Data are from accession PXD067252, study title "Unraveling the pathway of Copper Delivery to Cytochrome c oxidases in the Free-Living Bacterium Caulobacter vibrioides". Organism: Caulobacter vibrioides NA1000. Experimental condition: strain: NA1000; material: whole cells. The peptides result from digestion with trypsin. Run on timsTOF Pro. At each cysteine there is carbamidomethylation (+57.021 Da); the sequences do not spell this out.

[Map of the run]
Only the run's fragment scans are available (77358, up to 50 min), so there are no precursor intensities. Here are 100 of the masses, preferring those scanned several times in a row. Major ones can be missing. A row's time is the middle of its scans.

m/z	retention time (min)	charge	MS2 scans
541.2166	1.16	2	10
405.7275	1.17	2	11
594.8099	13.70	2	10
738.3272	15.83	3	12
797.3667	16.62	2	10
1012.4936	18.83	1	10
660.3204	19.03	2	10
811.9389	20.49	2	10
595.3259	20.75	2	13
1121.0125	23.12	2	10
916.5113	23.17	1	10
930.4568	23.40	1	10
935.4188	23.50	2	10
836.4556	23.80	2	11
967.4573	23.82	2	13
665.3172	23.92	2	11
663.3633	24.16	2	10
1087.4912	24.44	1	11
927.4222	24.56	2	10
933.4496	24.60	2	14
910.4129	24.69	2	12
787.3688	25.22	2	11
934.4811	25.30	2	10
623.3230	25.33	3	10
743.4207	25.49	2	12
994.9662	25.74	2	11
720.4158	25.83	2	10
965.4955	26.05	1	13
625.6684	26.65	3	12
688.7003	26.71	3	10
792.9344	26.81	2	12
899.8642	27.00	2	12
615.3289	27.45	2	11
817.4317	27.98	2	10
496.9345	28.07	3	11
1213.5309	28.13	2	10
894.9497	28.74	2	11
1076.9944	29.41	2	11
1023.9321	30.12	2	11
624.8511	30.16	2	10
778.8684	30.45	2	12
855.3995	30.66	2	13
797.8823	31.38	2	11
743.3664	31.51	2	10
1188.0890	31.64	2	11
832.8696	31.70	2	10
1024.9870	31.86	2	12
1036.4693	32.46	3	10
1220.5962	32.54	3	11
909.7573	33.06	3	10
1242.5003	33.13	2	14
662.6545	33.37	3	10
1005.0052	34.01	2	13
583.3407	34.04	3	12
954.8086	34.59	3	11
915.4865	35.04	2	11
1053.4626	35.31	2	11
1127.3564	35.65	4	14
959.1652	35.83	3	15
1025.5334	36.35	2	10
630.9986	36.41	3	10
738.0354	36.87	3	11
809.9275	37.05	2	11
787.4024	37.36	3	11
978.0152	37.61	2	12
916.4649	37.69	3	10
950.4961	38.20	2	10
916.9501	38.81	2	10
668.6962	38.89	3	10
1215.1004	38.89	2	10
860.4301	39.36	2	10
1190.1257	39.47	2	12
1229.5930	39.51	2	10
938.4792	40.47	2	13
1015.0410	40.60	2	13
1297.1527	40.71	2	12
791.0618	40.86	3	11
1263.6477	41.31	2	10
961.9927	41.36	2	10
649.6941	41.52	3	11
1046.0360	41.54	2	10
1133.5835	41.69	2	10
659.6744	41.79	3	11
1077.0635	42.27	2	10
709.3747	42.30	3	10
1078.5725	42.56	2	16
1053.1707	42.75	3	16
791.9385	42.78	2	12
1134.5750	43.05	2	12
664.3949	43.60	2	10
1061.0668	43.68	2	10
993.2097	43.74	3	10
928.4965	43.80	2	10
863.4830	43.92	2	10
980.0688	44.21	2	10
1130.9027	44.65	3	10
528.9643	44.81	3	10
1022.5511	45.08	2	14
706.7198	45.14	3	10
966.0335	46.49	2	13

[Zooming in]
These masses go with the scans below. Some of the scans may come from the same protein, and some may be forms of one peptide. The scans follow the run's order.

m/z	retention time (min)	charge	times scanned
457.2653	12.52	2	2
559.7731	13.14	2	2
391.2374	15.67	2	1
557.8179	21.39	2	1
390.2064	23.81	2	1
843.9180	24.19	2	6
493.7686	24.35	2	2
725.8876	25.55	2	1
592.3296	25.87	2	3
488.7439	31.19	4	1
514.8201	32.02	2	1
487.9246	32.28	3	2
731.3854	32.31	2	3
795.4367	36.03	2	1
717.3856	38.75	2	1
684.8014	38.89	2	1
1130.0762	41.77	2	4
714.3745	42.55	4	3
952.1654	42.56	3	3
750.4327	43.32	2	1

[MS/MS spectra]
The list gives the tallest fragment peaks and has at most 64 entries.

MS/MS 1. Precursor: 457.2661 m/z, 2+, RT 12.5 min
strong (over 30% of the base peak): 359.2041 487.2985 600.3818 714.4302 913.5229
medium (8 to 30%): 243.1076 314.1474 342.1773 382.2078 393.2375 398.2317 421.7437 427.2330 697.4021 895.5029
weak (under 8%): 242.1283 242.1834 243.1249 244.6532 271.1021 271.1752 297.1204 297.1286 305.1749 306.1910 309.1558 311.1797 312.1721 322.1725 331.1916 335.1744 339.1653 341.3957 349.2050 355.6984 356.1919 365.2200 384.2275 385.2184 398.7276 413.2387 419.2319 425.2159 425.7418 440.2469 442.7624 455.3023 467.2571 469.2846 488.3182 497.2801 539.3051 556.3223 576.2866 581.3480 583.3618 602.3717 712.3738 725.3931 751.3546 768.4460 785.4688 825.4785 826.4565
Best candidate: AGANLKPSR (0.99)
Source protein: PaaI-family thioesterase (CCNA_03760, A0A0H3CE86)
Labelled peaks:
internal-GAN: 243.1076
b4-NH3: 297.1204
b4: 314.1474
y3-NH3: 342.1773
y6-NH3^2: 349.2050
internal-GANL: 356.1919
y3: 359.2041
y7-H2O^2: 384.2275
y7^2: 393.2375
y8-NH3^2: 413.2387
y8^2: 421.7437
b5: 427.2330
y4-H2O: 469.2846
y4: 487.2985
y5-NH3: 583.3618
y5: 600.3818
y6-NH3: 697.4021
y6: 714.4302
y7-NH3: 768.4460
y7: 785.4688
precursor: 913.5229

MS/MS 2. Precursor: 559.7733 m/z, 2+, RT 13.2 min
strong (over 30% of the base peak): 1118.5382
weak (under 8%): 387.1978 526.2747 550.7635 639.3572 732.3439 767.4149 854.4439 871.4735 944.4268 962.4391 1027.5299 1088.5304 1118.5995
Best candidate: SCSQLRPDR (0.90)
Source protein: Very-long-chain acyl-CoA synthetase (CCNA_02384, A0A0H3CAI6)
Labelled peaks:
y3: 387.1978
y4-NH3: 526.2747
precursor-H2O^2: 550.7635
y5-NH3: 639.3572
b6: 732.3439
y6-NH3: 767.4149
y7-NH3: 854.4439
y7: 871.4735
b8: 944.4268
precursor: 1118.5382

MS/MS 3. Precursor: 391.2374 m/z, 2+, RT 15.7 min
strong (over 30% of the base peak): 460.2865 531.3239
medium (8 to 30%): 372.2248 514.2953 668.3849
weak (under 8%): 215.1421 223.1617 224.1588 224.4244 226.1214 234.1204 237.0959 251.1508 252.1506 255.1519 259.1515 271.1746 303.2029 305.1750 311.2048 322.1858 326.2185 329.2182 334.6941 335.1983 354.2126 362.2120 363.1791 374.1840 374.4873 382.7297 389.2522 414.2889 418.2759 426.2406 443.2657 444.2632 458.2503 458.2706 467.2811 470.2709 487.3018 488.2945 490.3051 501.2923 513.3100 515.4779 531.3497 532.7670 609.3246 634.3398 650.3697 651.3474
Best candidate: LHAATLR (0.99)
Source protein: Proline hydroxylase (CCNA_02573, A0A0H3C9F8)
Labelled peaks:
b2: 251.1508
y2-NH3: 271.1746
b3: 322.1858
y6^2: 334.6941
y3-NH3: 372.2248
precursor-NH3^2: 382.7297
y3: 389.2522
y4-NH3: 443.2657
y4: 460.2865
y5-H2O: 513.3100
y5-NH3: 514.2953
y5: 531.3239
y6-H2O: 650.3697
y6-NH3: 651.3474
y6: 668.3849

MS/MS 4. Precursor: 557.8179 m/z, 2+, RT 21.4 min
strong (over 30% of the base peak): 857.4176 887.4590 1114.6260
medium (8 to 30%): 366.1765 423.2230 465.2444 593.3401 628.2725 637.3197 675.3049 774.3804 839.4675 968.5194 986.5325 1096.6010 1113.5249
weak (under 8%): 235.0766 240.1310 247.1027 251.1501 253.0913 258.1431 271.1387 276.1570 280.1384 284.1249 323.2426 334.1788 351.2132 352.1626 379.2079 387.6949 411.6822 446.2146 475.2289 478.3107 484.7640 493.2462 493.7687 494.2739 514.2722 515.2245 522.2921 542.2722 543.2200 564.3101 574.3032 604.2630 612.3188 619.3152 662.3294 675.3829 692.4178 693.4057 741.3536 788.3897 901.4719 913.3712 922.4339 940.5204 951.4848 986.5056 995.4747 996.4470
Best candidate: KVLHDVFEK (0.99)
Source protein: Very-long-chain acyl-CoA synthetase (CCNA_02384, A0A0H3CAI6)
Labelled peaks:
y2-H2O: 258.1431
y2: 276.1570
b3-H2O: 323.2426
internal-HDV: 352.1626
internal-LHD: 366.1765
y6^2: 387.6949
y3: 423.2230
internal-VLHD: 465.2444
b4: 478.3107
b8^2: 484.7640
y8^2: 493.7687
y4: 522.2921
b5: 593.3401
y5-H2O: 619.3152
y5: 637.3197
b6-NH3: 675.3829
b6: 692.4178
y6: 774.3804
b7: 839.4675
y7: 887.4590
a8: 940.5204
b8-NH3: 951.4848
b8: 968.5194
y8: 986.5325
precursor: 1114.6260

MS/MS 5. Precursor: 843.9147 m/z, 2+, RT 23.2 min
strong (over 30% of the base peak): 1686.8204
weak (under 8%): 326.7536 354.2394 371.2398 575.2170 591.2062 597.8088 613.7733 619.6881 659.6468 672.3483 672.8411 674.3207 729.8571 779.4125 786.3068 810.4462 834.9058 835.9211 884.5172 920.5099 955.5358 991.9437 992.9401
Best candidate: EVDDCLAATGQRPVR (0.90)
Source protein: N-formimino-L-glutamate deiminase (CCNA_01012, A0A0H3C6Y1)
Labelled peaks:
y3: 371.2398
y12^2: 672.3483
y13^2: 729.8571
precursor-H2O^2: 834.9058
y8: 884.5172
y9: 955.5358
precursor: 1686.8204

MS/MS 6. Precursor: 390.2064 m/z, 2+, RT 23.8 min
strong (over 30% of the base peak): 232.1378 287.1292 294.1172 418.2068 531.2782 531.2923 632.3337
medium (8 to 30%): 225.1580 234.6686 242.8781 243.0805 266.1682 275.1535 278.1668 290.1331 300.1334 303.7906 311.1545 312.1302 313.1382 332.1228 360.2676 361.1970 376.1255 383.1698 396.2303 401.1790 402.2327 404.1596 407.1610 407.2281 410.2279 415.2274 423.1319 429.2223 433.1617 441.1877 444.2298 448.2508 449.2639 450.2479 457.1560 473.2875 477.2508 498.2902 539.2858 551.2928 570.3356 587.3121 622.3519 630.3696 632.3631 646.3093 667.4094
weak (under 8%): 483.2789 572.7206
Best candidate: FTIADGR (0.95)
Source protein: N-formimino-L-glutamate deiminase (CCNA_01012, A0A0H3C6Y1)
Labelled peaks:
y2: 232.1378
y4-NH3: 401.1790
b4-H2O: 415.2274
y4: 418.2068
y5: 531.2923
y6: 632.3337

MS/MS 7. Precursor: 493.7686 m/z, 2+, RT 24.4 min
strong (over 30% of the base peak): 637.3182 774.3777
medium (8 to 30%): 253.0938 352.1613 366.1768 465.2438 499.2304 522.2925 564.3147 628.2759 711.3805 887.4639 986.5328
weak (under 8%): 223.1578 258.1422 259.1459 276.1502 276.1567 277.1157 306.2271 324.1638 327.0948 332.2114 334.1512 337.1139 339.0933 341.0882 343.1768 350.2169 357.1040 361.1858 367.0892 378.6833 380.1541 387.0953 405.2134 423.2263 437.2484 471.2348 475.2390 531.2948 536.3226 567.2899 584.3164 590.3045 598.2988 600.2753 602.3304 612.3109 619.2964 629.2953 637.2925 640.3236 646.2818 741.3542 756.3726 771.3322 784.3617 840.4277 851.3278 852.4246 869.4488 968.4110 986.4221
Against scan 4, this peptide measures about 128.10 Da lighter. Shared peaks include scan 4's y2, y3, y4, y5, y6 and y7. Moved by the same mass: that scan's b4 to 350.2169 (b3 here), b5 to 465.2438 (b4 here), b6 to 564.3147 (b5 here), b7 to 711.3805 (b6 here), b8 to 840.4277 (b7 here).
Best candidate: VLHDVFEK (0.99)
Source protein: Very-long-chain acyl-CoA synthetase (CCNA_02384, A0A0H3CAI6)
Labelled peaks:
internal-HD: 253.0938
y2-H2O: 258.1422
y2: 276.1567
b3-H2O: 332.2114
b3: 350.2169
internal-HDV: 352.1613
internal-LHD: 366.1768
y6-H2O^2: 378.6833
y3-H2O: 405.2134
y3: 423.2263
a4: 437.2484
b4: 465.2438
internal-HDVF: 499.2304
y4: 522.2925
a5: 536.3226
b5: 564.3147
y5: 637.3182
b6: 711.3805
y6-H2O: 756.3726
y6: 774.3777
b7: 840.4277
y7-H2O: 869.4488
y7: 887.4639
precursor: 986.5328

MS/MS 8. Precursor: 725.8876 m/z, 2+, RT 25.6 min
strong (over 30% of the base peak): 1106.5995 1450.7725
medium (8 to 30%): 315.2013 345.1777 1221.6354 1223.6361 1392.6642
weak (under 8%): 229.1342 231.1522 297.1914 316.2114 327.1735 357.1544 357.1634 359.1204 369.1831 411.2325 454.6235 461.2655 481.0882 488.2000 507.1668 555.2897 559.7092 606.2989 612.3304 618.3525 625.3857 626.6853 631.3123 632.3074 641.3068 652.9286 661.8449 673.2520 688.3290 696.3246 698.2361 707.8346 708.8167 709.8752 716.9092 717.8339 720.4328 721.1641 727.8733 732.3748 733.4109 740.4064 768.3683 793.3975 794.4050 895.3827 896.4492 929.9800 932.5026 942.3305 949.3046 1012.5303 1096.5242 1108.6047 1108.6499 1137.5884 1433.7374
Best candidate: TKDPLYFRDPAK (0.90)
Source protein: Very-long-chain acyl-CoA synthetase (CCNA_02384, A0A0H3CAI6)
Labelled peaks:
y3-H2O: 297.1914
y3: 315.2013
b3: 345.1777
y6: 733.4109
y7: 896.4492
y9: 1106.5995
y10: 1221.6354
precursor: 1450.7725

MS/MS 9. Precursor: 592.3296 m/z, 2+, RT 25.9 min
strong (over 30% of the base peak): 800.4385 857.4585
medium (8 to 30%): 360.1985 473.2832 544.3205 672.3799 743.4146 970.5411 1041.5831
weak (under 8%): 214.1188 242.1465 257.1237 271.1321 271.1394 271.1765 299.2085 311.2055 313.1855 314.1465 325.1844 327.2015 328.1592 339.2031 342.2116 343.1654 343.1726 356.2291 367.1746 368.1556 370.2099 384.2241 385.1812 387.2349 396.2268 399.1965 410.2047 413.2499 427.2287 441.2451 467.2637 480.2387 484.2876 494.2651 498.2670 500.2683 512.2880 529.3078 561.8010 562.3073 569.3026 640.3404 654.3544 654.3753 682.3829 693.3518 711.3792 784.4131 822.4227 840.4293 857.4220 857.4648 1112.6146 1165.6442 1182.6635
Best candidate: AAALGGAQALGAGR (0.50) / AAAIGGAQALGAGR (0.50)
These differ only by I and L, which have the same mass.
Source protein: N-formimino-L-glutamate deiminase (CCNA_01012, A0A0H3C6Y1)
Labelled peaks for the first candidate:
b3: 214.1188
internal-GAQ: 257.1237
internal-AQA: 271.1394
a4: 299.2085
internal-QAL: 313.1855
internal-GGAQ: 314.1465
b4: 327.2015
internal-GAQA: 328.1592
y4-NH3: 343.1726
a5: 356.2291
y4: 360.1985
internal-QALG: 370.2099
b5: 384.2241
a6: 413.2499
b6: 441.2451
y5: 473.2832
a7: 484.2876
b7: 512.2880
y6: 544.3205
b8: 640.3404
y7: 672.3799
b9: 711.3792
y8: 743.4146
y9: 800.4385
y10-NH3: 840.4293
y10: 857.4585
y11: 970.5411
y12: 1041.5831
y13: 1112.6146

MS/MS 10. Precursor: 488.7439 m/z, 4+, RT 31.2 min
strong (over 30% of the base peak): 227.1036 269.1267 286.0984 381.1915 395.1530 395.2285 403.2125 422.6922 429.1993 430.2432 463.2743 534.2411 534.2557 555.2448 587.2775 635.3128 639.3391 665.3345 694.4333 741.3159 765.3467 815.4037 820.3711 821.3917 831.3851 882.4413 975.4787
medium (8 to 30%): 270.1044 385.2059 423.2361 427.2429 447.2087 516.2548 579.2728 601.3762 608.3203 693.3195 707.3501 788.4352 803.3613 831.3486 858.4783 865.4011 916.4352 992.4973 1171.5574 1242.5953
Best candidate: WCLIHATHINATETER (0.90)
Source protein: N-formimino-L-glutamate deiminase (CCNA_01012, A0A0H3C6Y1)
Labelled peaks:
y4: 534.2411
y7: 820.3711
y8-NH3: 916.4352
y10: 1171.5574
y11: 1242.5953

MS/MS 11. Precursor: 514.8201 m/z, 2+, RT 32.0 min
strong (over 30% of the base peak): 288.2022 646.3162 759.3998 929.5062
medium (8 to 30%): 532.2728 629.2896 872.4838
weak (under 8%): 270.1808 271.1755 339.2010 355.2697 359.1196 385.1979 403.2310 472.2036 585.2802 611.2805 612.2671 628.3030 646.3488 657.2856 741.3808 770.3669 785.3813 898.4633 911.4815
Best candidate: no confident match
Several fragments fit a peptide of similar m/z: VGLINEDIR/2 at m/z 514.79, with b3 270.1808, y2 288.2022, y3 403.2310, y4 532.2728, y5 646.3162, b7 741.3808, y6 759.3998, y7 872.4838, y8 929.5062

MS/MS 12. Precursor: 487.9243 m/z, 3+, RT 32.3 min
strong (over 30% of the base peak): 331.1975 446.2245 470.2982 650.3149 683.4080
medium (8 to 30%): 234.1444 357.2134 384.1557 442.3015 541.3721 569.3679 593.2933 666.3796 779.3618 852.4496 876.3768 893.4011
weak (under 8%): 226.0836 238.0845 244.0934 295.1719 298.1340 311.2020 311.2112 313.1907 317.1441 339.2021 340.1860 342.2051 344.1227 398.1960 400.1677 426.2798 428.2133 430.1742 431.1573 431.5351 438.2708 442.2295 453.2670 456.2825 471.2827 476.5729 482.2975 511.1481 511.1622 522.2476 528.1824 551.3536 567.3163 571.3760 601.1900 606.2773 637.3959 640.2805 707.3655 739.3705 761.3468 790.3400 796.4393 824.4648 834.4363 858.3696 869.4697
Best candidate: KIDLVNEGFDPSK (0.99)
Source protein: Very-long-chain acyl-CoA synthetase (CCNA_02384, A0A0H3CAI6)
Labelled peaks:
internal-NE-H2O: 226.0836
y2: 234.1444
internal-NE: 244.0934
y3-H2O: 313.1907
y6-NH3^2: 317.1441
y3: 331.1975
b3-H2O: 339.2021
b3-NH3: 340.1860
b6^2: 342.2051
b3: 357.2134
y4-H2O: 428.2133
internal-DLVN: 442.2295
a4: 442.3015
y4: 446.2245
b4-NH3: 453.2670
b4: 470.2982
a5: 541.3721
b5-H2O: 551.3536
b5: 569.3679
y5: 593.2933
y6: 650.3149
b6-NH3: 666.3796
b6: 683.4080
y7-H2O: 761.3468
y7: 779.3618
b8-NH3: 852.4496
b8: 869.4697
y8-NH3: 876.3768
y8: 893.4011

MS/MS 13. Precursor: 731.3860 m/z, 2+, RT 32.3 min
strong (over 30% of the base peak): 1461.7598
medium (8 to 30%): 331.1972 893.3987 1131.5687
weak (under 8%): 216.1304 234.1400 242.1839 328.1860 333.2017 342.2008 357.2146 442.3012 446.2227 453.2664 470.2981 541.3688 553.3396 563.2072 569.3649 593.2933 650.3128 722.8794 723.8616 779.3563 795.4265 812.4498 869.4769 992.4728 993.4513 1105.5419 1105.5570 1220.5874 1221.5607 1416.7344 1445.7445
Same neutral mass as scan 12, at another charge and at about the same time. Shared peaks include scan 12's b5, b8, y3, y4, y5, y6, y7 and y8.
Best candidate: KIDLVNEGFDPSK (0.99)
Source protein: Very-long-chain acyl-CoA synthetase (CCNA_02384, A0A0H3CAI6)
Labelled peaks:
y2-H2O: 216.1304
b2: 242.1839
internal-DLV: 328.1860
y3: 331.1972
b6-H2O^2: 333.2017
internal-IDL: 342.2008
b3: 357.2146
a4: 442.3012
y4: 446.2227
b4-NH3: 453.2664
b4: 470.2981
a5: 541.3688
b5: 569.3649
y5: 593.2933
y6: 650.3128
precursor-NH3^2: 722.8794
y7: 779.3563
b7-NH3: 795.4265
b7: 812.4498
b8: 869.4769
y8: 893.3987
y9: 992.4728
y10: 1105.5570
b10: 1131.5687
y11: 1220.5874
precursor: 1461.7598

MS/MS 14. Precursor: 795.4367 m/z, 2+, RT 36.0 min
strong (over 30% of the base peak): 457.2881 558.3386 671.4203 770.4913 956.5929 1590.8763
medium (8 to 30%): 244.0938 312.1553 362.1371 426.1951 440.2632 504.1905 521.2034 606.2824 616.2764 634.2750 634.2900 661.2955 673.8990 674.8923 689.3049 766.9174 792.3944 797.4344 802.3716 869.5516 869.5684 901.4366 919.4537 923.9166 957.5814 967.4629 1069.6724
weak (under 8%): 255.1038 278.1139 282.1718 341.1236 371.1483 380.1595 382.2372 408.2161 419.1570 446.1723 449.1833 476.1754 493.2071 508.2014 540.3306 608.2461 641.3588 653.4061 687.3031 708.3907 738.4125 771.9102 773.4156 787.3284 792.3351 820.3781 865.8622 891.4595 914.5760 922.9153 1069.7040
Best candidate: GGEGGYLSVVLTPGKR (0.99)
Source protein: Pilus assembly protein CpaB (cpaB, A0A0H3CC71)
Labelled peaks:
b3: 244.0938
internal-GGY: 278.1139
y4-NH3: 440.2632
y4: 457.2881
a6: 493.2071
b6: 521.2034
y5-H2O: 540.3306
y5: 558.3386
b7-H2O: 616.2764
b7: 634.2900
y6-H2O: 653.4061
y6: 671.4203
y13^2: 673.8990
b15^2: 708.3907
y14^2: 738.4125
y15^2: 766.9174
y7: 770.4913
a9: 792.3944
b9-H2O: 802.3716
b9: 820.3781
y8: 869.5516
a10: 891.4595
b10-H2O: 901.4366
b10: 919.4537
y9: 956.5929
y10: 1069.6724

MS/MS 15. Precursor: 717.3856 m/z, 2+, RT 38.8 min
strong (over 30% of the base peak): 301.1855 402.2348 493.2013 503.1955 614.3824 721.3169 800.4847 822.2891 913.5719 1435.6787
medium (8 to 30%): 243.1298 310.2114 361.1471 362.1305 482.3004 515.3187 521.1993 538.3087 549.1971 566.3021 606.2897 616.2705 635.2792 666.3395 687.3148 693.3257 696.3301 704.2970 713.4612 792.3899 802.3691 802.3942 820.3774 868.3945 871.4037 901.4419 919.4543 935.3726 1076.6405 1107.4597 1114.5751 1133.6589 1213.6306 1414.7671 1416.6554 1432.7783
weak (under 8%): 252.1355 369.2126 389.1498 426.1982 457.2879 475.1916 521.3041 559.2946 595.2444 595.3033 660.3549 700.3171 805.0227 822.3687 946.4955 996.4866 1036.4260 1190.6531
Against scan 14, this peptide measures about 156.10 Da lighter. The peaks in common include that scan's b6, b9 and b10. Moved by the same mass: that scan's y4 to 301.1855 (y3 here), y5 to 402.2348 (y4 here), y6 to 515.3187 (y5 here), y7 to 614.3824 (y6 here), y8 to 713.4612 (y7 here).
Best candidate: GGEGGYLSVVLTPGK (0.99)
Source protein: Pilus assembly protein CpaB (cpaB, A0A0H3CC71)
Labelled peaks:
y3: 301.1855
internal-LTPG: 369.2126
y4: 402.2348
y9^2: 457.2879
a6: 493.2013
b6-H2O: 503.1955
y5: 515.3187
b6: 521.1993
y6: 614.3824
b7-H2O: 616.2705
y13^2: 660.3549
y7: 713.4612
b8: 721.3169
a9: 792.3899
y8: 800.4847
b9-H2O: 802.3691
b9: 820.3774
b10-H2O: 901.4419
y9: 913.5719
b10: 919.4543
y10: 1076.6405
y11: 1133.6589

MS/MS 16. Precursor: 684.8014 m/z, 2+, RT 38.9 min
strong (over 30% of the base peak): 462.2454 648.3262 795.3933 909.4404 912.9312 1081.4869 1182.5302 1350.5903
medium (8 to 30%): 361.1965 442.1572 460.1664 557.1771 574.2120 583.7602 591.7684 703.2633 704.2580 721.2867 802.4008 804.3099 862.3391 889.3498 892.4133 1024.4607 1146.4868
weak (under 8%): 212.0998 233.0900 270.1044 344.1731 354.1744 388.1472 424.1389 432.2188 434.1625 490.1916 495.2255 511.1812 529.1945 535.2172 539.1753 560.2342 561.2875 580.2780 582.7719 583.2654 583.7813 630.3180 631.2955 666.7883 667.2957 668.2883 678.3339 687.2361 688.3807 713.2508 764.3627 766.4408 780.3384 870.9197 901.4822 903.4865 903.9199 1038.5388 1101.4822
Best candidate: GETGDNFWTWR (0.99)
Source protein: N-formimino-L-glutamate deiminase (CCNA_01012, A0A0H3C6Y1)
Labelled peaks:
b3-H2O: 270.1044
y2-NH3: 344.1731
y2: 361.1965
internal-TGDN: 388.1472
b5-H2O: 442.1572
b5: 460.1664
y3: 462.2454
b6-NH3: 557.1771
b6: 574.2120
y9-H2O^2: 582.7719
y9^2: 591.7684
y4-H2O: 630.3180
y4-NH3: 631.2955
y4: 648.3262
b7-H2O: 703.2633
b7-NH3: 704.2580
b7: 721.2867
y5: 795.3933
b8-H2O: 889.3498
y6-NH3: 892.4133
y6: 909.4404
y7: 1024.4607
y8: 1081.4869
y9: 1182.5302

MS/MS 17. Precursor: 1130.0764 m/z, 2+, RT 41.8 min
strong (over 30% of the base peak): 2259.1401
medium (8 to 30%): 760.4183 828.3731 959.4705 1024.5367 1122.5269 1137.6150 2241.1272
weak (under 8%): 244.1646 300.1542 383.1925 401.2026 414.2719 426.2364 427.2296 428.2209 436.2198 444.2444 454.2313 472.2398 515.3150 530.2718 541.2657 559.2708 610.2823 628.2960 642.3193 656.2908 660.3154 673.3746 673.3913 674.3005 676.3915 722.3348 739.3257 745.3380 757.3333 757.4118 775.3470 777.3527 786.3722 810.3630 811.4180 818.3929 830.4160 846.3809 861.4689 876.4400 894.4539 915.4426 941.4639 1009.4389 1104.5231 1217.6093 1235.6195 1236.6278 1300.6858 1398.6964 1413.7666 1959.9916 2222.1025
Best candidate: EGLTASDTALYIYTSGTTGLPK (0.99)
Source protein: Very-long-chain acyl-CoA synthetase (CCNA_02384, A0A0H3CAI6)
Labelled peaks:
y2: 244.1646
b3: 300.1542
b4-H2O: 383.1925
b4: 401.2026
y4: 414.2719
a5: 444.2444
b5-H2O: 454.2313
b5: 472.2398
y5: 515.3150
b6-H2O: 541.2657
b6: 559.2708
y12-NH3^2: 642.3193
b7-H2O: 656.2908
y7: 673.3913
b7: 674.3005
b8-H2O: 757.3333
y8: 760.4183
b8: 775.3470
a9: 818.3929
b9-H2O: 828.3731
b9: 846.3809
y9: 861.4689
y17^2: 894.4539
b10-H2O: 941.4639
b10: 959.4705
y10: 1024.5367
b11-H2O: 1104.5231
b11: 1122.5269
y11: 1137.6150
b12-H2O: 1217.6093
b12: 1235.6195
b12+i: 1236.6278
y12: 1300.6858
b13: 1398.6964
y13: 1413.7666
y19: 1959.9916
precursor: 2259.1401

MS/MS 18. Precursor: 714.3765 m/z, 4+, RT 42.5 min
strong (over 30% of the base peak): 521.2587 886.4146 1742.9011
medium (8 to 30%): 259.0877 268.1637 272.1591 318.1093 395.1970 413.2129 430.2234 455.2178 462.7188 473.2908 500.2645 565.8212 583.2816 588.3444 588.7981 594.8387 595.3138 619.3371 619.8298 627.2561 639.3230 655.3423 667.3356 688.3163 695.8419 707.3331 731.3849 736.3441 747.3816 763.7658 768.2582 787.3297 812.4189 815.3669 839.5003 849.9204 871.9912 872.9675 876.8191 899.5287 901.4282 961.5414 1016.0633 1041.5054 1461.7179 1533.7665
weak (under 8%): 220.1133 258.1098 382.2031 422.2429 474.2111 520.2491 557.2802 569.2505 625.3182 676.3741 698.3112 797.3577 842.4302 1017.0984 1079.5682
Best candidate: AVTGEELDAILPLAAGGPVHMHVAEQTK (0.90)
Source protein: N-formimino-L-glutamate deiminase (CCNA_01012, A0A0H3C6Y1)
Labelled peaks:
b3: 272.1591
b6-H2O: 569.2505
y18^3: 619.3371
y12^2: 667.3356
y13^2: 695.8419
b8-H2O: 797.3577
y7: 812.4189
b8: 815.3669
b9: 886.4146
y14: 1461.7179
y17: 1742.9011

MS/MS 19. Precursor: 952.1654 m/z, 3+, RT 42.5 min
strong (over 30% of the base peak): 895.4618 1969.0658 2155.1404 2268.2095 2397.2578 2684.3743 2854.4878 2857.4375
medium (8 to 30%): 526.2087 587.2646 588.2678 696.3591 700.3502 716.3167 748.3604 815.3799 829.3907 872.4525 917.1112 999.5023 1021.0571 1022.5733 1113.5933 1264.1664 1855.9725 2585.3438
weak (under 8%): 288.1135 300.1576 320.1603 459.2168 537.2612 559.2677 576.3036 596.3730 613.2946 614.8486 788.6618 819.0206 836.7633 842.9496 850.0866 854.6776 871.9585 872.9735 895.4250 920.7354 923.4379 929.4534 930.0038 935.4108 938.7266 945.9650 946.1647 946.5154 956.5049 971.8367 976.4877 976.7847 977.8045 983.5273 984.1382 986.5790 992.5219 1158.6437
Best candidate: AVTGEELDAILPLAAGGPVHMHVAEQTK (0.90)
Source protein: N-formimino-L-glutamate deiminase (CCNA_01012, A0A0H3C6Y1)
Labelled peaks:
internal-LDA: 300.1576
y5-NH3: 559.2677
y5: 576.3036
b6: 587.2646
b7: 700.3502
b8: 815.3799
y17^2: 871.9585
y26^3: 895.4618
precursor-H2O^3: 946.1647
b20^2: 956.5049
b10: 999.5023
y18: 1855.9725
y19: 1969.0658
y21: 2155.1404
y22: 2268.2095
y23: 2397.2578
y26: 2684.3743
precursor: 2854.4878

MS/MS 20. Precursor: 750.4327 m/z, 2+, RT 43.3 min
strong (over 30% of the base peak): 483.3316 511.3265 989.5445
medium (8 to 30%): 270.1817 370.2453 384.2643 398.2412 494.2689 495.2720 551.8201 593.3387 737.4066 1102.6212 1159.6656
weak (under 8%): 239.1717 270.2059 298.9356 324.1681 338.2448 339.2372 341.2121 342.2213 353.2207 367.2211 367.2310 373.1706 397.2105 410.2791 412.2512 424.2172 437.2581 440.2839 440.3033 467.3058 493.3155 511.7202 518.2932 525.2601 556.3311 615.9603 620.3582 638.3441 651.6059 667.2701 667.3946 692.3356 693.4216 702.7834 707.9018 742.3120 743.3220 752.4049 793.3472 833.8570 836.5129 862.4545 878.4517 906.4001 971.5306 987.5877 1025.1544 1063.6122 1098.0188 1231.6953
Best candidate: GIVAGLPEAVVGIAPH (0.99)
Source protein: N-formimino-L-glutamate deiminase (CCNA_01012, A0A0H3C6Y1)
Labelled peaks:
b3: 270.1817
y3: 324.1681
b4: 341.2121
a5: 370.2453
internal-GLPE: 397.2105
b5: 398.2412
y4: 437.2581
a6: 483.3316
b6-H2O: 493.3155
y5: 494.2689
y10^2: 495.2720
b6: 511.3265
y11^2: 551.8201
y6: 593.3387
b8: 737.4066
y10-H2O: 971.5306
y10: 989.5445
b12: 1063.6122
y11: 1102.6212
y12: 1159.6656

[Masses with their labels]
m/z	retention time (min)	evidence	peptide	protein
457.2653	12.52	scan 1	AGANLKPSR	PaaI-family thioesterase (A0A0H3CE86)
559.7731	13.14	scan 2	SCSQLRPDR	Very-long-chain acyl-CoA synthetase (A0A0H3CAI6)
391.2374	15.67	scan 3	LHAATLR	Proline hydroxylase (A0A0H3C9F8)
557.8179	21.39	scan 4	KVLHDVFEK	Very-long-chain acyl-CoA synthetase (A0A0H3CAI6)
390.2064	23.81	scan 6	FTIADGR	N-formimino-L-glutamate deiminase (A0A0H3C6Y1)
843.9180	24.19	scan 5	EVDDCLAATGQRPVR	N-formimino-L-glutamate deiminase (A0A0H3C6Y1)
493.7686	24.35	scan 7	VLHDVFEK	Very-long-chain acyl-CoA synthetase (A0A0H3CAI6)
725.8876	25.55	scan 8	TKDPLYFRDPAK	Very-long-chain acyl-CoA synthetase (A0A0H3CAI6)
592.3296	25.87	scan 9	AAALGGAQALGAGR (I or L uncertain)	N-formimino-L-glutamate deiminase (A0A0H3C6Y1)
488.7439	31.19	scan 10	WCLIHATHINATETER	N-formimino-L-glutamate deiminase (A0A0H3C6Y1)
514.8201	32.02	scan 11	unassigned	-
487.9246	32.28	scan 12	KIDLVNEGFDPSK	Very-long-chain acyl-CoA synthetase (A0A0H3CAI6)
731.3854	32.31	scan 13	KIDLVNEGFDPSK	Very-long-chain acyl-CoA synthetase (A0A0H3CAI6)
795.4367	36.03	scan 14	GGEGGYLSVVLTPGKR	cpaB
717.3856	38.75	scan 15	GGEGGYLSVVLTPGK	cpaB
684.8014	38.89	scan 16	GETGDNFWTWR	N-formimino-L-glutamate deiminase (A0A0H3C6Y1)
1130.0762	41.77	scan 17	EGLTASDTALYIYTSGTTGLPK	Very-long-chain acyl-CoA synthetase (A0A0H3CAI6)
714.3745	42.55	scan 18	AVTGEELDAILPLAAGGPVHMHVAEQTK	N-formimino-L-glutamate deiminase (A0A0H3C6Y1)
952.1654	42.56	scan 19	AVTGEELDAILPLAAGGPVHMHVAEQTK	N-formimino-L-glutamate deiminase (A0A0H3C6Y1)
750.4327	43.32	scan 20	GIVAGLPEAVVGIAPH	N-formimino-L-glutamate deiminase (A0A0H3C6Y1)

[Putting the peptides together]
- Scans 2, 4, 7, 8, 12, 13 and 17: 6 peptides of Very-long-chain acyl-CoA synthetase (CCNA_02384, A0A0H3CAI6). These scans cover residues 176-184, 189-210, 427-435 and 552-576 of its 596 residues.
- Scans 5, 6, 9, 10, 16, 18, 19 and 20: 7 peptides of N-formimino-L-glutamate deiminase (CCNA_01012, A0A0H3C6Y1). These scans cover residues 31-37, 80-90, 200-215, 219-261, 273-288 and 371-384 of its 459 residues.
- Scans 14 and 15: 2 peptides of Pilus assembly protein CpaB (cpaB, A0A0H3CC71). These scans cover residues 146-161 of its 297 residues.